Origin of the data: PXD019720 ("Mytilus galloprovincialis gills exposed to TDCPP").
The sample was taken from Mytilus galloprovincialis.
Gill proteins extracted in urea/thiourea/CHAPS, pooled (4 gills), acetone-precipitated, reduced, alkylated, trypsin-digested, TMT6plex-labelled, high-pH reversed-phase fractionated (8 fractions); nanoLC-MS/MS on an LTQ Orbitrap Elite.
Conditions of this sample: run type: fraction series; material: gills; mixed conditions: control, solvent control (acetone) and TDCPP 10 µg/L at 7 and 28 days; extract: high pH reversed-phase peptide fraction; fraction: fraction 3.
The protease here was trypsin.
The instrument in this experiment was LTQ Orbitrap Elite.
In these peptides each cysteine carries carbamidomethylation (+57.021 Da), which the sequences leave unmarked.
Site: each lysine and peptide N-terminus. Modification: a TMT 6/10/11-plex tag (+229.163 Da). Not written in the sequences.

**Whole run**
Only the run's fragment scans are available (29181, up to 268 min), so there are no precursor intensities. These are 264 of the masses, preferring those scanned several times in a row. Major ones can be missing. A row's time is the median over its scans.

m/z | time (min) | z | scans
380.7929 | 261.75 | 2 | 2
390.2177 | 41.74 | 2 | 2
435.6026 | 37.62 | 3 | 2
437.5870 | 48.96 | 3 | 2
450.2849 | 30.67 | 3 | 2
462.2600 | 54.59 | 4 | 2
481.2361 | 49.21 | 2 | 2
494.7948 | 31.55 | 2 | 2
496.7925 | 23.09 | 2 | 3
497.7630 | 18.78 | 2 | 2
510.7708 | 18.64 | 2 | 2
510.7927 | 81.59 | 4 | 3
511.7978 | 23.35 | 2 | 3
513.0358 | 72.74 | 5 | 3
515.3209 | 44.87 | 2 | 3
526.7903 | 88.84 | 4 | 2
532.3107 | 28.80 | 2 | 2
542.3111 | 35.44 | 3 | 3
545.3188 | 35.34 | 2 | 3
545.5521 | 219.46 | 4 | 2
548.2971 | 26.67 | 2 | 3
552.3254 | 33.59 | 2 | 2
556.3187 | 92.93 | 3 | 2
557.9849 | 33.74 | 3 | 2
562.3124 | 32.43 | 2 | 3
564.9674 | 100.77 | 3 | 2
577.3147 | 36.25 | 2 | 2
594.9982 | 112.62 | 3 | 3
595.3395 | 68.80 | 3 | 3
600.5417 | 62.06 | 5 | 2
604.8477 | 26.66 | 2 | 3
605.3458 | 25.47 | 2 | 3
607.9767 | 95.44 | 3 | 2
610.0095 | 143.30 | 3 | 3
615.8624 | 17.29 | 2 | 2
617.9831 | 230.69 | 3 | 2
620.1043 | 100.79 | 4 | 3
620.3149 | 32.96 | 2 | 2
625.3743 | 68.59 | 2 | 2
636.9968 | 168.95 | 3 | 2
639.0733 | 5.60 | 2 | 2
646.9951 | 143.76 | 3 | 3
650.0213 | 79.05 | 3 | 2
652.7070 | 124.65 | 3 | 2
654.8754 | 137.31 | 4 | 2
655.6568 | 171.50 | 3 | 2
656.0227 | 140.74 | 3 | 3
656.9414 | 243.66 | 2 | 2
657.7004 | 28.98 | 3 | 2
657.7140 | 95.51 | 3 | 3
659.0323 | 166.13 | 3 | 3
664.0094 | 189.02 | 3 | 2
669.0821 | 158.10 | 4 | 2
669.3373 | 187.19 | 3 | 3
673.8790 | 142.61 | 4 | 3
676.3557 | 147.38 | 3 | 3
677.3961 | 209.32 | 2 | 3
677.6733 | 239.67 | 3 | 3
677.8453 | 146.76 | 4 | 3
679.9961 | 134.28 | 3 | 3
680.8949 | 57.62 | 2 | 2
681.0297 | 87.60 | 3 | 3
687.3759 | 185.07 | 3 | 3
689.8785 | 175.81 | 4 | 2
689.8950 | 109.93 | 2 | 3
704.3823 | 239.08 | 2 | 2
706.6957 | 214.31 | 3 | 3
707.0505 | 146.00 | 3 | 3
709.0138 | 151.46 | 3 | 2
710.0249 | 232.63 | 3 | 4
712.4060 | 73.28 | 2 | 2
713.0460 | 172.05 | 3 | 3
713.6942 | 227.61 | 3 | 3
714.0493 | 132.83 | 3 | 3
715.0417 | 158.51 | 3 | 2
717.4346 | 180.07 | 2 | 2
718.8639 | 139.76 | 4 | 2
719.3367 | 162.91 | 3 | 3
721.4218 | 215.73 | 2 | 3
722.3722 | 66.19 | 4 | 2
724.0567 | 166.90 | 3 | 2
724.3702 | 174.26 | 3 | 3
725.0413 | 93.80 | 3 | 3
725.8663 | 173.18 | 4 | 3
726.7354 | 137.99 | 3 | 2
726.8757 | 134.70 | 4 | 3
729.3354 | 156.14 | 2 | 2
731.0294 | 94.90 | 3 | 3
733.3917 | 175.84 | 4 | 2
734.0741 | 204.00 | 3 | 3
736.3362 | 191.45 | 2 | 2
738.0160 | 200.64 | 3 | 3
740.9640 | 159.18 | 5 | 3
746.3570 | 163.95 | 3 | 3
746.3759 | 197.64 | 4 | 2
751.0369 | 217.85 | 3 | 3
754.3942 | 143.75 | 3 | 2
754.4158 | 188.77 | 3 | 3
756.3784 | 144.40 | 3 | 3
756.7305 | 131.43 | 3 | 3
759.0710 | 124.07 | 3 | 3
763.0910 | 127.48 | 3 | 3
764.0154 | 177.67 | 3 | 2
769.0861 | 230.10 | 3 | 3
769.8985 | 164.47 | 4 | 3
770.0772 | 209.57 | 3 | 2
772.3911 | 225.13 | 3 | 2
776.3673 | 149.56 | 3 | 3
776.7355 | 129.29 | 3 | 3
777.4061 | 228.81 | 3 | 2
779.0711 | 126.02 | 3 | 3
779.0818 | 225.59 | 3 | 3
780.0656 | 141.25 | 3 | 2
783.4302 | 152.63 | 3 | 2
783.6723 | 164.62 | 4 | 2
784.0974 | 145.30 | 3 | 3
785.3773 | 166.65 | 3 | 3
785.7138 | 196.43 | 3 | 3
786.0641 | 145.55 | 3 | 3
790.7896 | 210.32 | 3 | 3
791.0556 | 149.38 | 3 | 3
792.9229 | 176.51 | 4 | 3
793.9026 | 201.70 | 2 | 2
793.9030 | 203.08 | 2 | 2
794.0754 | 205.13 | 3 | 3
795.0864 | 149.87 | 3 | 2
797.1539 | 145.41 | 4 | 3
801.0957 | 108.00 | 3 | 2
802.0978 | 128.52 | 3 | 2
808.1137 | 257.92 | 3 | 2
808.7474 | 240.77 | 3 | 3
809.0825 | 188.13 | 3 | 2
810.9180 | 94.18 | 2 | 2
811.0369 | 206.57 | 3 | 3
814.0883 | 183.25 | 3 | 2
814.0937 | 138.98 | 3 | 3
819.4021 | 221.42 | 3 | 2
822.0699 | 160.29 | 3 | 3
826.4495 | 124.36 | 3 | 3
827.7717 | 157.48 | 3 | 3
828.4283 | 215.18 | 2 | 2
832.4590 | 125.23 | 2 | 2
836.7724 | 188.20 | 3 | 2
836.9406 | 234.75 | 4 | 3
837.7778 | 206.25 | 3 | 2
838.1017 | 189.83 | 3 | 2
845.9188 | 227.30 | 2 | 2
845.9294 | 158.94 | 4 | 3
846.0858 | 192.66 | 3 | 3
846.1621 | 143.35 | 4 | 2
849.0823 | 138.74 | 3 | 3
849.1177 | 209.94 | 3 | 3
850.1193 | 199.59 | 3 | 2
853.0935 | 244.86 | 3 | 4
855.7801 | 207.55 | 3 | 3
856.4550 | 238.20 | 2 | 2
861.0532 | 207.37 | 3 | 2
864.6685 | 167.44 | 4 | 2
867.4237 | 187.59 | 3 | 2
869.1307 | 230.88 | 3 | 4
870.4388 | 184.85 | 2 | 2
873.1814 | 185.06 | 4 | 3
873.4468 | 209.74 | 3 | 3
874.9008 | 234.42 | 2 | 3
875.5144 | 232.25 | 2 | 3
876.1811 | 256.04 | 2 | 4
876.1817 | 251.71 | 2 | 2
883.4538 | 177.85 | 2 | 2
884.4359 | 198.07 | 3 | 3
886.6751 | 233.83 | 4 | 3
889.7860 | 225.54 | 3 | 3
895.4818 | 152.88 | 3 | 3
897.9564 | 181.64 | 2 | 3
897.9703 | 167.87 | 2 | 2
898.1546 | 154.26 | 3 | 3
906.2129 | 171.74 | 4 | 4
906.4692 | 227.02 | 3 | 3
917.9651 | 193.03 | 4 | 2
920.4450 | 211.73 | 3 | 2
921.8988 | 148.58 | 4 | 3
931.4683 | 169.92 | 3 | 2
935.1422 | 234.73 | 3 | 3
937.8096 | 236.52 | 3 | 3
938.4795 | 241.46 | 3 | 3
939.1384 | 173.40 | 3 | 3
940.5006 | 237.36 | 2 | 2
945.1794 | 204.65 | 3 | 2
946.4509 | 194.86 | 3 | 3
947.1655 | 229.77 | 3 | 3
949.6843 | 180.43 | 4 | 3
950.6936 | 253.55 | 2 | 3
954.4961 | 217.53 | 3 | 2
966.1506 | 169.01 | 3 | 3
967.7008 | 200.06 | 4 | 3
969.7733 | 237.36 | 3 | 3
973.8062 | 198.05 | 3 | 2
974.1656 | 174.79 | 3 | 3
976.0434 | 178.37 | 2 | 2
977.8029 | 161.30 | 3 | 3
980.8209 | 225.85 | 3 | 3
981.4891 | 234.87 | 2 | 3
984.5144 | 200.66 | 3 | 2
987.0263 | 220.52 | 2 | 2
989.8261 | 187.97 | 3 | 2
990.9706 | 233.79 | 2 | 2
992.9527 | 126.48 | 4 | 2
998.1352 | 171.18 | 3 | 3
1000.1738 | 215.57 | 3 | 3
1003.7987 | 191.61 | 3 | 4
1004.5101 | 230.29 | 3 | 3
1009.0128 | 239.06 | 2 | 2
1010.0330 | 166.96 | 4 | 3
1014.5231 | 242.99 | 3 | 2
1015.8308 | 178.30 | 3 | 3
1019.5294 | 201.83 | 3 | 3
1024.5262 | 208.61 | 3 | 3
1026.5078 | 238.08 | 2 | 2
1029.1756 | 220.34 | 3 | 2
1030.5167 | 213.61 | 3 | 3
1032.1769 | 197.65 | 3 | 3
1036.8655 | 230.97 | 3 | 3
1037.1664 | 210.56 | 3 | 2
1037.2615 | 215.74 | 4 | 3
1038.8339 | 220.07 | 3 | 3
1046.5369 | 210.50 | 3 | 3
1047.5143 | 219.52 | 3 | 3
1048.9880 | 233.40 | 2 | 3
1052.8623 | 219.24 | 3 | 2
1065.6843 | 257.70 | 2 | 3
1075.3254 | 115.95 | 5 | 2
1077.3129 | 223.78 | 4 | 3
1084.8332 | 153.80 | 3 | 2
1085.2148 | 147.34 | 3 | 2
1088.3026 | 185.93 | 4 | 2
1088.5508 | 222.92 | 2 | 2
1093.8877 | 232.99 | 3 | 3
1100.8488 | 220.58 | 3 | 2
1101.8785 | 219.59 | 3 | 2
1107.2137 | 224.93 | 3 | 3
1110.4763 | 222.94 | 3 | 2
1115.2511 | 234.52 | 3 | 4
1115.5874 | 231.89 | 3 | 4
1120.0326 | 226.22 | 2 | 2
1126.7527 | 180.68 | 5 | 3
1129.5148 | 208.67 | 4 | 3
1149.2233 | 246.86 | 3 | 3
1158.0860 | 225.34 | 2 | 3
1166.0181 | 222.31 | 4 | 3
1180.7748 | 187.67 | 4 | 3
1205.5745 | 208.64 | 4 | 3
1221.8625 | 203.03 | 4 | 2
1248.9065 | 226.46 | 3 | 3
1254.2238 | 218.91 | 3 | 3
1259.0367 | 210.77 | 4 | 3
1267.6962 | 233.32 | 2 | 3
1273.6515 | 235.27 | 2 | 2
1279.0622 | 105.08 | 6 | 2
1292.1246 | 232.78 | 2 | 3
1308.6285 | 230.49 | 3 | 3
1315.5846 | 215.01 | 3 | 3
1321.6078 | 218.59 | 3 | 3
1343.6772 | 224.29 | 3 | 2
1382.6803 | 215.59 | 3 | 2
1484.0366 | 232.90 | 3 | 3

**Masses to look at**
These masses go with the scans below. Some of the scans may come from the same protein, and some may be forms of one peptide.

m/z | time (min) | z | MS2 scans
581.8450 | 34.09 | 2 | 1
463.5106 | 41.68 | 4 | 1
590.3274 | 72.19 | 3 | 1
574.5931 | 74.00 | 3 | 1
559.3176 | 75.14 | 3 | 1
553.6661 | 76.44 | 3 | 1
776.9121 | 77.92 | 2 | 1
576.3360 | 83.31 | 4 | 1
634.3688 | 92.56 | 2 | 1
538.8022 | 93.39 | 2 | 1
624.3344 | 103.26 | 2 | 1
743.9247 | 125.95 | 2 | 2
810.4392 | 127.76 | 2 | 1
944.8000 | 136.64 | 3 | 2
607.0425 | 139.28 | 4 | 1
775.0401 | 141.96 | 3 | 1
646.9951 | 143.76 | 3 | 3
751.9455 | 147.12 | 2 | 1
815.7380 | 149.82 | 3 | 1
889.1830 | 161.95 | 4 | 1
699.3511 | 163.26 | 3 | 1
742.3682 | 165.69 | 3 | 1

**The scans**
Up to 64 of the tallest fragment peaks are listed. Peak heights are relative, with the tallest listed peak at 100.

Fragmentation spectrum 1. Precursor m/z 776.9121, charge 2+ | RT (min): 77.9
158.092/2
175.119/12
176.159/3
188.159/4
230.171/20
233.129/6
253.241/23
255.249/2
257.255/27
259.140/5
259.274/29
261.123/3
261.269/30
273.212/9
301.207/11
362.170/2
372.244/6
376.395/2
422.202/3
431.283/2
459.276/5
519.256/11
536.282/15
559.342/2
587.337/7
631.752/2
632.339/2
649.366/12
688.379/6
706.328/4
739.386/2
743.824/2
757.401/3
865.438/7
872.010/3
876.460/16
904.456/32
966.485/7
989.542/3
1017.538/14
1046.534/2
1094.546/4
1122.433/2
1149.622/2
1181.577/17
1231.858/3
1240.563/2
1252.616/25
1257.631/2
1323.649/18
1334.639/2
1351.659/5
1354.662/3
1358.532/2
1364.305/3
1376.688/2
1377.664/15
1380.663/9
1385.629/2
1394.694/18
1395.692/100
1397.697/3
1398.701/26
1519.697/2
Proposed peptide: AASQTSELPYTR, 99%
From: Uncharacterized protein (MGAL_10B020862, A0A8B6ERS9)
Peak labels: 158.092 [y1-NH3], 175.119 [y1], 230.171 [cleaved tag], 259.140 [y2-NH3], 273.212 [a1], 301.207 [b1], 362.170 [int(PYT)], 372.244 [b2], 422.202 [y3-NH3], 431.283 [a3], 459.276 [b3], 519.256 [y4-NH3], 536.282 [y4], 559.342 [a4], 587.337 [b4], 632.339 [y5-NH3], 649.366 [y5], 688.379 [b5], 757.401 [b6-H2O], 865.438 [y7], 876.460 [a7], 904.456 [b7], 966.485 [y8], 989.542 [a8], 1017.538 [b8], 1094.546 [y9], 1181.577 [y10], 1252.616 [y11]

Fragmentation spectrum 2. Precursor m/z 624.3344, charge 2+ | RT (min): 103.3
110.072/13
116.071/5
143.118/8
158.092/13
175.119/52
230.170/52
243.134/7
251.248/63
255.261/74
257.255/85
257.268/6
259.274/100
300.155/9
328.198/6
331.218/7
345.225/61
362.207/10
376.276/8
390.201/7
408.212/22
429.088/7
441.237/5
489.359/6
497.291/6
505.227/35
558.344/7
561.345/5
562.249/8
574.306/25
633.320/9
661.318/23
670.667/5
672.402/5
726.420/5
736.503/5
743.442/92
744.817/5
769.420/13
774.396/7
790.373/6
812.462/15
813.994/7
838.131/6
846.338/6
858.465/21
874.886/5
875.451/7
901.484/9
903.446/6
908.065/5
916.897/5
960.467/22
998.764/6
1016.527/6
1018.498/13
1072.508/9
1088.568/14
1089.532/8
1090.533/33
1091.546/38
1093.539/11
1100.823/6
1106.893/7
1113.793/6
Proposed peptide: unassigned

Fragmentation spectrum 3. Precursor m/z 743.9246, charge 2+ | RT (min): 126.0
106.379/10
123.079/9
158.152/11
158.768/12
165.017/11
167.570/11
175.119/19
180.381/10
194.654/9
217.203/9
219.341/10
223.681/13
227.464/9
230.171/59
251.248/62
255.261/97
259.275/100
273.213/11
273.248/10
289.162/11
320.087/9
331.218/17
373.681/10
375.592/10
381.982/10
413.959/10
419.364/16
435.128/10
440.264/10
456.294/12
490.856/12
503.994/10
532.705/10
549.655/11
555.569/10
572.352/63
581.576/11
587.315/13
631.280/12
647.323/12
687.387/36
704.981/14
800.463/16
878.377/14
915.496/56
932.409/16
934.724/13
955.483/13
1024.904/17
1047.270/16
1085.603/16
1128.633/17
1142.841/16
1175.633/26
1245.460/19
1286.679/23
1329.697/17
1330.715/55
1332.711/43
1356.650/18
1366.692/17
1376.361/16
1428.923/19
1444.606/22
Proposed peptide: EGATVIDIGINR, 99%
From: methenyltetrahydrofolate cyclohydrolase (MGAL_10B068660, A0A8B6ES68)
Peak labels: 175.119 [y1], 230.171 [cleaved tag], 289.162 [y2], 331.218 [a1], 572.352 [y5], 687.387 [b5], 800.463 [b6], 915.496 [b7], 1085.603 [b9], 1128.633 [y11]

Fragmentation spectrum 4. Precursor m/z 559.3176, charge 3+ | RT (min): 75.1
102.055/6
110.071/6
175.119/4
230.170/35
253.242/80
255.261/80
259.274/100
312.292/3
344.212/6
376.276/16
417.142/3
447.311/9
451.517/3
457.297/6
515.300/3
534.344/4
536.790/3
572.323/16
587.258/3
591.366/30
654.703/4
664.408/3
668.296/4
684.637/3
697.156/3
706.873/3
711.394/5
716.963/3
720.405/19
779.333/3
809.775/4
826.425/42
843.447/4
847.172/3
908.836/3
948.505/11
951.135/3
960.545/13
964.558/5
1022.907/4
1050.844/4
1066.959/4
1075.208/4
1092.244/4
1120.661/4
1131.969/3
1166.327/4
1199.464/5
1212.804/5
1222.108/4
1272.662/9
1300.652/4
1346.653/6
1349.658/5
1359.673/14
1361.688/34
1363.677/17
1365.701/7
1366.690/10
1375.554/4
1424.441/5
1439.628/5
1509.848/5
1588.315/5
Proposed peptide: NLDRDIEGSAK, 99%
From: Dynein heavy chain, axonemal (MGAL_10B063050, A0A8B6DPS1)
Peak labels: 102.055 [Imm-E], 230.170 [cleaved tag], 344.212 [b1], 376.276 [y1], 447.311 [y2], 457.297 [b2], 534.344 [y3], 572.323 [b3], 591.366 [y4], 711.394 [b4-NH3], 720.405 [y5], 826.425 [b5-NH3], 843.447 [b5], 948.505 [y7], 1300.652 [b10]

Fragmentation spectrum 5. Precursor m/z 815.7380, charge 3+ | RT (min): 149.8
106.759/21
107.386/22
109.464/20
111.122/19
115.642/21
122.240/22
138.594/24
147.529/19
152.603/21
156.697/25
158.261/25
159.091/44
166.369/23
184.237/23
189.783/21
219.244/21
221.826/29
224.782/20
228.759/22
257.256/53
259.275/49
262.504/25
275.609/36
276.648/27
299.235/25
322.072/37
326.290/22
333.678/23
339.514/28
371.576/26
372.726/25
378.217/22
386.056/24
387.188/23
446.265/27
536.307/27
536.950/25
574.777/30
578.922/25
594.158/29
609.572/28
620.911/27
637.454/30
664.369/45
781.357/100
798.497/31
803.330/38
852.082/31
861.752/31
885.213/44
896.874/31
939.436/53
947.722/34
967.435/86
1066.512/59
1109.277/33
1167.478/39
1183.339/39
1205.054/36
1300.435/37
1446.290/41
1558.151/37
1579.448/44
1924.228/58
Proposed peptide: GSYDEWVVTEDGTIQCK, 90%
From: a variant or close relative of Fibrillin 1 (MGAL_10B012174, A0A8B6BVV5)
Peak labels: 159.091 [Imm-W], 536.307 [y2], 664.369 [y3], 781.357 [b5], 939.436 [a6], 967.435 [b6], 1066.512 [b7]

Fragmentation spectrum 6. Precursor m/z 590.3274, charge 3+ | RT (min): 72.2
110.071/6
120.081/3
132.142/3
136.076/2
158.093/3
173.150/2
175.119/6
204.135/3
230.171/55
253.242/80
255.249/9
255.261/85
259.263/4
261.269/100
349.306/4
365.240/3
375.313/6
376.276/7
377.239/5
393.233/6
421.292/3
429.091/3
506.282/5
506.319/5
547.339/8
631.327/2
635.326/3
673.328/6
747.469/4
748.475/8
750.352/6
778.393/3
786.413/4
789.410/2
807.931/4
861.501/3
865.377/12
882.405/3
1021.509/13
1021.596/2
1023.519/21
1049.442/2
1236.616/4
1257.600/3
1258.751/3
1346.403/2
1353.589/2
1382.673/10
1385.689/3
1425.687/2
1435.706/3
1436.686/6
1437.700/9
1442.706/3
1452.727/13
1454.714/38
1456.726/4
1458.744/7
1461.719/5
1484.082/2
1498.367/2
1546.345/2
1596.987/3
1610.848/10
Proposed peptide: FEEDDKGNK, 90%
From: Dynein heavy chain, axonemal (MGAL_10B063050, A0A8B6DPS1)
Peak labels: 120.081 [Imm-F], 230.171 [cleaved tag], 376.276 [y1], 377.239 [b1], 506.282 [b2], 547.339 [y3], 631.327 [b7-H2O²⁺], 635.326 [b3], 750.352 [b4], 865.377 [b5]

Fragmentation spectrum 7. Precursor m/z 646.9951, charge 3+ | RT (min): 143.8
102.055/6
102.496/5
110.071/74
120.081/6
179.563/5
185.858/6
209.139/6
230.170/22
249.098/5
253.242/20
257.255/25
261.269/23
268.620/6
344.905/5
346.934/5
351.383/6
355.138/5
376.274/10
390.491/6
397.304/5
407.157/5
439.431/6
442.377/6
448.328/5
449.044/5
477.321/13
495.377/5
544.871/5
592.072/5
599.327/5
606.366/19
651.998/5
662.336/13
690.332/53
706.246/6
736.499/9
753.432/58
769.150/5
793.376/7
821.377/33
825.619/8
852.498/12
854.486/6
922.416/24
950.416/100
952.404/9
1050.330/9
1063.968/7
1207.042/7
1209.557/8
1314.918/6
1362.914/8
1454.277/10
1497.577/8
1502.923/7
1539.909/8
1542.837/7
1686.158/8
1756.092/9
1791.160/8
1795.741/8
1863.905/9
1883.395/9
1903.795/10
Proposed peptide: MEAEMEHVFETK, 99%
From: Septin 7 (MGAL_10B012631, A0A8B6EAT0)
Peak labels: 102.055 [Imm-E], 110.071 [Imm-H], 120.081 [Imm-F], 230.170 [cleaved tag], 376.274 [y1], 477.321 [y2], 606.366 [y3], 662.336 [a4], 690.332 [b4], 753.432 [y4], 793.376 [a5], 821.377 [b5], 852.498 [y5], 922.416 [a6], 950.416 [b6]

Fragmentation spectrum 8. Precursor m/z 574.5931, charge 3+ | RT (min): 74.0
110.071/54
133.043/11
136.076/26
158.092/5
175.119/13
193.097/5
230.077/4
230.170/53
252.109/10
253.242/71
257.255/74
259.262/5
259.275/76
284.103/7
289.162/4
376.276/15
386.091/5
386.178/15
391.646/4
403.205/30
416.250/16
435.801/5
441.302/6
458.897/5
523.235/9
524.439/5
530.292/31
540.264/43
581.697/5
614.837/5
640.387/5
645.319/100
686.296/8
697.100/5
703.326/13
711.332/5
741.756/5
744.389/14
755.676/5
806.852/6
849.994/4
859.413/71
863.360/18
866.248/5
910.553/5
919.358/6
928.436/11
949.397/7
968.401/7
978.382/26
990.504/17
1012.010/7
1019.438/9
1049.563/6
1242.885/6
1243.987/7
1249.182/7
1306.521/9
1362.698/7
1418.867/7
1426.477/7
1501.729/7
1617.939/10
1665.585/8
Proposed peptide: WNDVDCYHNNR, 99%
From: C-type lectin domain-containing protein (AM593_10450, A0A3L5TS86)
Peak labels: 110.071 [Imm-H], 133.043 [Imm-C(cam)], 136.076 [Imm-Y], 158.092 [y1-NH3], 175.119 [y1], 230.077 [int(ND)], 230.170 [cleaved tag], 252.109 [int(HN)], 289.162 [y2], 386.178 [y3-NH3], 403.205 [y3], 416.250 [b1], 523.235 [y4-NH3], 530.292 [b2], 540.264 [y4], 645.319 [b3], 686.296 [y5-NH3], 703.326 [y5], 744.389 [b4], 859.413 [b5], 863.360 [y6], 978.382 [y7], 1019.438 [b6], 1306.521 [y10]

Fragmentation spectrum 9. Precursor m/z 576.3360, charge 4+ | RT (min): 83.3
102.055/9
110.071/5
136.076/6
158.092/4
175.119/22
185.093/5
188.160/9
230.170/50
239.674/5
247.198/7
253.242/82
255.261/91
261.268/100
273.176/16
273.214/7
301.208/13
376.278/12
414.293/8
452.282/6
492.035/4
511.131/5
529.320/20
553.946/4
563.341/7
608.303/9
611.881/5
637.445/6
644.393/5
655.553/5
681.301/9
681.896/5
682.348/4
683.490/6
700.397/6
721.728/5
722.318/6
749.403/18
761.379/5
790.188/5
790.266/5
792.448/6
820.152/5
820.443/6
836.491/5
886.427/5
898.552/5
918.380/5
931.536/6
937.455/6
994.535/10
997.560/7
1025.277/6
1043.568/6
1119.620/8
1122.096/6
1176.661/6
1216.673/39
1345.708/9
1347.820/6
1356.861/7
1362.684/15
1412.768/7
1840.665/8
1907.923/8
Proposed peptide: AIDKAEPSEELKER, 99%
From: Dynein heavy chain, axonemal (MGAL_10B063050, A0A8B6DPS1)
Peak labels: 102.055 [Imm-E], 158.092 [y1-NH3], 175.119 [y1], 230.170 [cleaved tag], 273.214 [a1], 301.208 [b1], 414.293 [b2], 452.282 [y5²⁺], 529.320 [b3], 644.393 [y3-NH3], 700.397 [b9²⁺], 1119.620 [y7], 1216.673 [y8], 1345.708 [y9]

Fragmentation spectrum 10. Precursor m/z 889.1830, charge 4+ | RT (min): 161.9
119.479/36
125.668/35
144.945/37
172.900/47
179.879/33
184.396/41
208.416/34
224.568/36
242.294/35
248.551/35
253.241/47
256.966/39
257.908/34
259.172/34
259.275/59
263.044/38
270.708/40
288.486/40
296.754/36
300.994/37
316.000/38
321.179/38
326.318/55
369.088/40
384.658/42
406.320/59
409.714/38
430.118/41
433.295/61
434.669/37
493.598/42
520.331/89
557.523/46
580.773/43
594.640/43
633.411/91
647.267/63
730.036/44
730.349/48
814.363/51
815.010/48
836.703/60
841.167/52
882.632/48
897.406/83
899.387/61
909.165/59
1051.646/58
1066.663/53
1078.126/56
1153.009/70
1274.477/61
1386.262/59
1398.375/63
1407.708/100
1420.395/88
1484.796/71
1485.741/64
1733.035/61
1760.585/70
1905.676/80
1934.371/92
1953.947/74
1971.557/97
Proposed peptide: DSDKTCELPFTEGCACEEGYILSGK, 60%
From: Uncharacterized protein (MGAL_10B020862, A0A8B6ERS9), if the peptide is right
Peak labels: 433.295 [y2], 520.331 [y3], 633.411 [y4], 1407.708 [b8]

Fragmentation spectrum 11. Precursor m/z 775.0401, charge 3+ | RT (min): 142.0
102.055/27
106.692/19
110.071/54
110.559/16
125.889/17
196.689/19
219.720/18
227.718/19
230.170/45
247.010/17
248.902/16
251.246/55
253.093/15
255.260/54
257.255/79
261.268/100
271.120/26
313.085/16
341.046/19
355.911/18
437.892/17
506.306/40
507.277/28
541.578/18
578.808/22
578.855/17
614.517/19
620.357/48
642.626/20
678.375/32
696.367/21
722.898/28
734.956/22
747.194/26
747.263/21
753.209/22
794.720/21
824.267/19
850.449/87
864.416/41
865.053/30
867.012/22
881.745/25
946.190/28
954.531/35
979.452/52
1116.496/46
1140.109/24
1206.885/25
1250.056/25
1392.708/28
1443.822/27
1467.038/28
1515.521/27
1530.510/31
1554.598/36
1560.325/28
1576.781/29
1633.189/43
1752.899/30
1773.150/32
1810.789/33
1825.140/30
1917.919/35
Proposed peptide: GGYLTEIEDHDENDFIAR, 90%
From: C-type lectin domain-containing protein (AM593_10450, A0A3L5TS86)
Peak labels: 102.055 [Imm-E], 110.071 [Imm-H], 230.170 [cleaved tag], 506.306 [y4], 507.277 [b3], 620.357 [b4], 850.449 [b6], 864.416 [y7], 979.452 [y8], 1116.496 [y9]

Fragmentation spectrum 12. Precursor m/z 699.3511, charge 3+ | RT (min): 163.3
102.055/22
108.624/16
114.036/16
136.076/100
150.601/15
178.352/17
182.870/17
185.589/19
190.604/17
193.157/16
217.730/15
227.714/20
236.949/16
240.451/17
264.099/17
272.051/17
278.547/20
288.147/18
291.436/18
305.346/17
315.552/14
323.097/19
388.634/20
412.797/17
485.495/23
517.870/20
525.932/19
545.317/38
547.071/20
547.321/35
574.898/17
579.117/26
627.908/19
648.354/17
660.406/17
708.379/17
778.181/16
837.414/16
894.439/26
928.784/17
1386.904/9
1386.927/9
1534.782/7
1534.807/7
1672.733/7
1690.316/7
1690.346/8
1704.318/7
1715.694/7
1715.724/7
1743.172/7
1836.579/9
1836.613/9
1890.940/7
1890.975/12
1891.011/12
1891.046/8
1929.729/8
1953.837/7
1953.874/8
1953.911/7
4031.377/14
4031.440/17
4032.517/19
Proposed peptide: LSDYEGEYSYLGTTLR, 90%
From: ATPase AAA-type core domain-containing protein (MGAL_10B040642, A0A8B6F3V5)
Peak labels: 102.055 [Imm-E], 136.076 [Imm-Y], 545.317 [b3], 547.321 [y5], 660.406 [y6], 708.379 [b4], 837.414 [b5], 894.439 [b6]

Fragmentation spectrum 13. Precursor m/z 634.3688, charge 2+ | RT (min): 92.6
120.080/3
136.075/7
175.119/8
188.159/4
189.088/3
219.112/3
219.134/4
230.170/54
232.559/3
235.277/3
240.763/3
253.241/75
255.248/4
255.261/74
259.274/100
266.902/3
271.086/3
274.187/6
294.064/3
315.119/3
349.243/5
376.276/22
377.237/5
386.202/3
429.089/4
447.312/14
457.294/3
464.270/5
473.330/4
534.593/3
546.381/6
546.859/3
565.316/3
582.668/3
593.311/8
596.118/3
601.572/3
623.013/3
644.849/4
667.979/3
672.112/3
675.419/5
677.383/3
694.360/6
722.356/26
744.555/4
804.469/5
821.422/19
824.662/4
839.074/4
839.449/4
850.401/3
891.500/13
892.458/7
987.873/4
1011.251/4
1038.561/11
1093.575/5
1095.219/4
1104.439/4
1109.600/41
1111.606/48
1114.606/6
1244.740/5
Proposed peptide: FSEEVAK, 99%
From: Dynein heavy chain, axonemal (MGAL_10B063050, A0A8B6DPS1)
Peak labels: 120.080 [Imm-F], 230.170 [cleaved tag], 349.243 [a1], 376.276 [y1], 377.237 [b1], 447.312 [y2], 464.270 [b2], 546.381 [y3], 565.316 [a3], 593.311 [b3], 675.419 [y4], 694.360 [a4], 722.356 [b4], 804.469 [y5], 821.422 [b5], 891.500 [y6], 892.458 [b6]

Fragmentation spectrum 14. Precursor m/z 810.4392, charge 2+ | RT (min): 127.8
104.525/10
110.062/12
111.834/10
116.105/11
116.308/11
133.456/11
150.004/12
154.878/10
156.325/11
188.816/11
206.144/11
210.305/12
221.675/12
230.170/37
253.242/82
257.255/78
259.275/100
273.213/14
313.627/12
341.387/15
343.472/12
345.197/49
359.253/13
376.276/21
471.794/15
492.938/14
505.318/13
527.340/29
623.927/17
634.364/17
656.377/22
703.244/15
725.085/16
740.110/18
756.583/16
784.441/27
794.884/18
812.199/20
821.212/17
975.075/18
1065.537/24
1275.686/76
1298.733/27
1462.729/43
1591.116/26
Proposed peptide: DPLTQMAEEK, 99%
From: Septin 7 (MGAL_10B012631, A0A8B6EAT0)
Peak labels: 230.170 [cleaved tag], 345.197 [b1], 359.253 [y1-NH3], 376.276 [y1], 505.318 [y2], 527.340 [a3], 634.364 [y3], 656.377 [b4], 784.441 [b5], 1065.537 [y7], 1275.686 [y9]

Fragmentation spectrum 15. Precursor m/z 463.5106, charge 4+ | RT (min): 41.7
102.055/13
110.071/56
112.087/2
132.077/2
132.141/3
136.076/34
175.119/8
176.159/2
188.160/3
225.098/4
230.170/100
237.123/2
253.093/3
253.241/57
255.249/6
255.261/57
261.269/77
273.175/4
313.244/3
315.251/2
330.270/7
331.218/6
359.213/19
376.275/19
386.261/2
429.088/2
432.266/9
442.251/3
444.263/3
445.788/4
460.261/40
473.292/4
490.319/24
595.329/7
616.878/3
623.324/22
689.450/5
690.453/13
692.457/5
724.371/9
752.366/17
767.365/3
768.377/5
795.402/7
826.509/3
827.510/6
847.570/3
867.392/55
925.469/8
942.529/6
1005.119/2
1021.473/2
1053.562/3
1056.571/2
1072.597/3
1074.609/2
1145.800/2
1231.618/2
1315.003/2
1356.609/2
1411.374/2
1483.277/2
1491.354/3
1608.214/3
Proposed peptide: ETYEDHKNK, 99%
From: Dynein heavy chain, axonemal (MGAL_10B063050, A0A8B6DPS1)
Peak labels: 102.055 [Imm-E], 110.071 [Imm-H], 136.076 [Imm-Y], 225.098 [int(DH-CO)], 230.170 [cleaved tag], 253.093 [int(DH)], 331.218 [a1], 359.213 [b1], 376.275 [y1], 432.266 [a2], 442.251 [b2-H2O], 460.261 [b2], 473.292 [y2-NH3], 490.319 [y2], 595.329 [a3], 623.324 [b3], 724.371 [a4], 752.366 [b4], 847.570 [y3], 867.392 [b5]

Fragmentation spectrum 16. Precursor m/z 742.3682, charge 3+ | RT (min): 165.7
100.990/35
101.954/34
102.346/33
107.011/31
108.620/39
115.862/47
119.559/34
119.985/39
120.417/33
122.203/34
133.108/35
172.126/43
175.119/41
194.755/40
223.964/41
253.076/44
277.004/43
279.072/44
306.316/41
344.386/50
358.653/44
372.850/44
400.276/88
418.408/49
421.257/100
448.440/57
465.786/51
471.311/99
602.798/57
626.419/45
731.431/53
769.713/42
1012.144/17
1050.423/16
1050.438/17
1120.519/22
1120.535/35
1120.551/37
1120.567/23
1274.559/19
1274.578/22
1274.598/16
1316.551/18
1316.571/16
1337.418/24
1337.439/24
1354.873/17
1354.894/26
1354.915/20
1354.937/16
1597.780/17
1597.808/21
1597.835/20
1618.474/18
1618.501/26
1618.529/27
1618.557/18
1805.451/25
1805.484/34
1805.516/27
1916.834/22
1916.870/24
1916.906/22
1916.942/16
Proposed peptide: AVAPYMQDPEFNPDFVR, 90%
From: Dynein heavy chain, axonemal (MGAL_10B063050, A0A8B6DPS1)
Peak labels: 175.119 [y1], 400.276 [b2], 421.257 [y3], 471.311 [b3], 731.431 [b5], 1120.535 [y9]

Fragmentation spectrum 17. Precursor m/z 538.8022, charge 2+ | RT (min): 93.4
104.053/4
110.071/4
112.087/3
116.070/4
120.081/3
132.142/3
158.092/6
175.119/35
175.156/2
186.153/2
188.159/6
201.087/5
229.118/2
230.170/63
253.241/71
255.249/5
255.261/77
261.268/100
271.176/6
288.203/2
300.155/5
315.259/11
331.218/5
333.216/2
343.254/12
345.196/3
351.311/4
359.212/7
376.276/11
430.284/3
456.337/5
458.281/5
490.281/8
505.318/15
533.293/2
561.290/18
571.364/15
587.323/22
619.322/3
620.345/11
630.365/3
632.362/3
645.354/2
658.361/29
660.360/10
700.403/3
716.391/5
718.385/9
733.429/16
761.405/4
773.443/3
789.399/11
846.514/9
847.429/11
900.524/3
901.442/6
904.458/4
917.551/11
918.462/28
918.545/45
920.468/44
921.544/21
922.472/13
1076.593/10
Proposed peptide: MAEVLER, 90%
From: Dynein heavy chain, axonemal (MGAL_10B063050, A0A8B6DPS1)
Peak labels: 104.053 [Imm-M], 112.087 [Imm-R-NH3], 158.092 [y1-NH3], 175.119 [y1], 230.170 [cleaved tag], 333.216 [a1], 533.293 [a3], 561.290 [b3], 632.362 [a4], 645.354 [y5], 660.360 [b4], 716.391 [y6], 773.443 [b5], 1076.593 [parent]

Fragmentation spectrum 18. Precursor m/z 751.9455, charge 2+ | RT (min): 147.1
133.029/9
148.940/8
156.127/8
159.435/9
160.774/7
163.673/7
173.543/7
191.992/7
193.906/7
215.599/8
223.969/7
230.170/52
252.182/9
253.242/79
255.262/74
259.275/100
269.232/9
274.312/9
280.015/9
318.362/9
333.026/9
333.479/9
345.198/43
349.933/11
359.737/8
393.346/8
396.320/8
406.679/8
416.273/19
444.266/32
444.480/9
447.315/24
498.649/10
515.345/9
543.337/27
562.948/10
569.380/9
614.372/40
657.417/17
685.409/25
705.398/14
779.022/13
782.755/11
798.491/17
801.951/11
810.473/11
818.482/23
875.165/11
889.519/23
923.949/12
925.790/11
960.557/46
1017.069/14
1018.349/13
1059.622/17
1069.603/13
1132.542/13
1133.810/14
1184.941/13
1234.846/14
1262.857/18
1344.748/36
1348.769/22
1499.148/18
Proposed peptide: DVVAALEEAK, 99%
From: Dynein heavy chain, axonemal (MGAL_10B063050, A0A8B6DPS1)
Peak labels: 230.170 [cleaved tag], 345.198 [b1], 416.273 [a2], 444.266 [b2], 447.315 [y2], 543.337 [b3], 614.372 [b4], 657.417 [a5], 685.409 [b5], 705.398 [y4], 798.491 [b6], 818.482 [y5], 889.519 [y6], 960.557 [y7], 1059.622 [y8]

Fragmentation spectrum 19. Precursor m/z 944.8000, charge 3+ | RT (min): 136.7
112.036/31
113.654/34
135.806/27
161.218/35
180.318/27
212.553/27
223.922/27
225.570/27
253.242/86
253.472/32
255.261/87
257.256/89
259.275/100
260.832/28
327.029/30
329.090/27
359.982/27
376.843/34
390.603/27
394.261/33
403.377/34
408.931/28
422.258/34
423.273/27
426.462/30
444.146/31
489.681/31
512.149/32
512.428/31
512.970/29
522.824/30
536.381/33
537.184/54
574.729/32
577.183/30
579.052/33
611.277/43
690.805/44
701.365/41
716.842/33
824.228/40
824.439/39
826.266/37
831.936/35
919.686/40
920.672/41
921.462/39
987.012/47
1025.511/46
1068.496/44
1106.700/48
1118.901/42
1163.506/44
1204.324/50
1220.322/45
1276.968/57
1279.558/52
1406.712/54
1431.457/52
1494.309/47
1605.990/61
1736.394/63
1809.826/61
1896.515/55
Proposed peptide: YSGSTVNSPSLTINNAALSDEGSYR, 60%
From: Hemicentin (MGAL_10B039176, A0A8B6HCL2), if the peptide is right
Peak labels: 611.277 [y5], 824.439 [b6], 921.462 [b7-NH3], 1025.511 [b8], 1068.496 [y10], 1279.558 [y12-NH3], 1406.712 [b12-NH3]

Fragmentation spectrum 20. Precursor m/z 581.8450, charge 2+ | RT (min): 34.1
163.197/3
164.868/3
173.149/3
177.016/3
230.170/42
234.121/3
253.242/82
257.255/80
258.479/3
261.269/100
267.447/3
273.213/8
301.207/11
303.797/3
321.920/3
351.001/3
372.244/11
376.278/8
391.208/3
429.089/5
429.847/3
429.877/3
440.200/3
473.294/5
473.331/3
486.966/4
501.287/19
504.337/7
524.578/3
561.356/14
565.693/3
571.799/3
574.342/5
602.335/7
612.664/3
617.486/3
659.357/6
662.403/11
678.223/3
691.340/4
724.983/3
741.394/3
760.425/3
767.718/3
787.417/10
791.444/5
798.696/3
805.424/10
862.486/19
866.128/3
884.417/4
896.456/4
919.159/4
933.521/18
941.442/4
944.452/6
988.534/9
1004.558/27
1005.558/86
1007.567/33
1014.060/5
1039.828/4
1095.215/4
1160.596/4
Proposed peptide: AATEQGK, 15%; alternatively AATEGQK, 15%
From: Uncharacterized protein (MGAL_10B039618, A0A8B6CVA9), if the peptide is right
Peak labels for the first candidate: 230.170 [cleaved tag], 273.213 [a1], 301.207 [b1], 372.244 [b2], 376.278 [y1], 473.294 [b3], 561.356 [y3], 574.342 [a4], 602.335 [b4], 787.417 [b6], 791.444 [y5], 862.486 [y6]

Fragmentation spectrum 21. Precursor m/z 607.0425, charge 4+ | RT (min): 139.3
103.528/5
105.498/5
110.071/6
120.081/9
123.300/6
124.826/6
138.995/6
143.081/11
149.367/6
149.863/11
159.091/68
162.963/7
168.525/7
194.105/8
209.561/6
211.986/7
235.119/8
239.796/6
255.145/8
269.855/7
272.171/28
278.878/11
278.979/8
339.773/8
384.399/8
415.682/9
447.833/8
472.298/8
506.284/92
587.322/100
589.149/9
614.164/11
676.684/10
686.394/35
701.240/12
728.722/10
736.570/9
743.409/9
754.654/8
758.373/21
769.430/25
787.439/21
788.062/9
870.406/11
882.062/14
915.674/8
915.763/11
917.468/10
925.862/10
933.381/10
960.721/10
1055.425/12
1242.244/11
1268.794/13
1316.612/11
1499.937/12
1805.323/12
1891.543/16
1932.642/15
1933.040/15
Proposed peptide: ELDVTWASMEFEHDPHPR, 90%
From: Dynein heavy chain, axonemal (MGAL_10B063050, A0A8B6DPS1)
Peak labels: 110.071 [Imm-H], 120.081 [Imm-F], 159.091 [Imm-W], 235.119 [int(PH)], 255.145 [y2-NH3], 272.171 [y2], 472.298 [b2], 506.284 [y4], 587.322 [b3], 686.394 [b4], 758.373 [y6], 769.430 [b5-H2O], 787.439 [b5]

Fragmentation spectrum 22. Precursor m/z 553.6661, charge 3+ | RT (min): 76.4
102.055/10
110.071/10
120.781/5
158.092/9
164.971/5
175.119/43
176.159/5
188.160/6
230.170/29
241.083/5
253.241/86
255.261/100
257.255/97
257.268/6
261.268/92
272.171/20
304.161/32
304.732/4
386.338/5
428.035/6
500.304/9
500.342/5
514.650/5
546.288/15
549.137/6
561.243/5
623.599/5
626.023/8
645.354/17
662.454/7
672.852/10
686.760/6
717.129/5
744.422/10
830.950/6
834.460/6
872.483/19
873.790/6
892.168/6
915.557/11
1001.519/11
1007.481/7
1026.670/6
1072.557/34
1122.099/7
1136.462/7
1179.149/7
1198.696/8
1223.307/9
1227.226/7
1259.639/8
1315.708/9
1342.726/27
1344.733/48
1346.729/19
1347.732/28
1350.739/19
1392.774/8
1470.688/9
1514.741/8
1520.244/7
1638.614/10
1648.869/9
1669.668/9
Proposed peptide: KAEQVVLEER, 99%
From: Hemicentin (MGAL_10B039176, A0A8B6HCL2)
Peak labels: 102.055 [Imm-E], 158.092 [y1-NH3], 175.119 [y1], 230.170 [cleaved tag], 304.161 [y2], 546.288 [y4], 645.354 [y5], 744.422 [y6], 872.483 [y7], 915.557 [b4], 1001.519 [y8], 1072.557 [y9]

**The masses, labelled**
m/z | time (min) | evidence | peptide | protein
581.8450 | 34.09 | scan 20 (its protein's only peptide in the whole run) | AATEQGK (only a guess) | Uncharacterized protein (A0A8B6CVA9), if the peptide is right (rests on one peptide)
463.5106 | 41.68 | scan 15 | ETYEDHKNK | Dynein heavy chain, axonemal (A0A8B6DPS1)
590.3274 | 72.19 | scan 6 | FEEDDKGNK | Dynein heavy chain, axonemal (A0A8B6DPS1)
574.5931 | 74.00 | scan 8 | WNDVDCYHNNR | C-type lectin domain-containing protein (A0A3L5TS86)
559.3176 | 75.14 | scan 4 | NLDRDIEGSAK | Dynein heavy chain, axonemal (A0A8B6DPS1)
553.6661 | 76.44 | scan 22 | KAEQVVLEER | Hemicentin (A0A8B6HCL2)
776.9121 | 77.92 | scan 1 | AASQTSELPYTR | Uncharacterized protein (A0A8B6ERS9)
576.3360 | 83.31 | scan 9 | AIDKAEPSEELKER | Dynein heavy chain, axonemal (A0A8B6DPS1)
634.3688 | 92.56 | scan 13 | FSEEVAK | Dynein heavy chain, axonemal (A0A8B6DPS1)
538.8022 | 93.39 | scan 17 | MAEVLER | Dynein heavy chain, axonemal (A0A8B6DPS1)
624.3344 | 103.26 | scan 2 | unlabelled | -
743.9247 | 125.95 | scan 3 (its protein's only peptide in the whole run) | EGATVIDIGINR | methenyltetrahydrofolate cyclohydrolase (A0A8B6ES68) (rests on one peptide)
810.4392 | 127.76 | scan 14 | DPLTQMAEEK | Septin 7 (A0A8B6EAT0)
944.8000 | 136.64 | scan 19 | YSGSTVNSPSLTINNAALSDEGSYR (uncertain) | Hemicentin (A0A8B6HCL2), if the peptide is right
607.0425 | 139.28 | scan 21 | ELDVTWASMEFEHDPHPR | Dynein heavy chain, axonemal (A0A8B6DPS1)
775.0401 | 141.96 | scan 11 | GGYLTEIEDHDENDFIAR | C-type lectin domain-containing protein (A0A3L5TS86)
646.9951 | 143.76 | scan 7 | MEAEMEHVFETK | Septin 7 (A0A8B6EAT0)
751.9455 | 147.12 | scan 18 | DVVAALEEAK | Dynein heavy chain, axonemal (A0A8B6DPS1)
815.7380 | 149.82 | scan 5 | GSYDEWVVTEDGTIQCK | a variant or close relative of Fibrillin 1 (A0A8B6BVV5)
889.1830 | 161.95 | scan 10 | DSDKTCELPFTEGCACEEGYILSGK (uncertain) | Uncharacterized protein (A0A8B6ERS9), if the peptide is right
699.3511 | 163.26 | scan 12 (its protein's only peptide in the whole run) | LSDYEGEYSYLGTTLR | ATPase AAA-type core domain-containing protein (A0A8B6F3V5) (rests on one peptide)
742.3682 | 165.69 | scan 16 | AVAPYMQDPEFNPDFVR | Dynein heavy chain, axonemal (A0A8B6DPS1)

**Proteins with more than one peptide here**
- Scans 4, 6, 9, 13, 15, 16, 17, 18 and 21: 9 peptides of Dynein heavy chain, axonemal (MGAL_10B063050, A0A8B6DPS1). These scans cover residues 253-259, 274-283, 382-390, 1416-1433, 1618-1626, 3110-3116, 3216-3232, 3689-3702 and 3788-3798 of its 4464 residues.
- Scans 7 and 14: 2 peptides of Septin 7 (MGAL_10B012631, A0A8B6EAT0). These scans cover residues 478-487 and 497-508 of its 587 residues.
- Scans 8 and 11: 2 peptides of C-type lectin domain-containing protein (AM593_10450, A0A3L5TS86). These scans cover residues 42-59 and 241-251 of its 330 residues.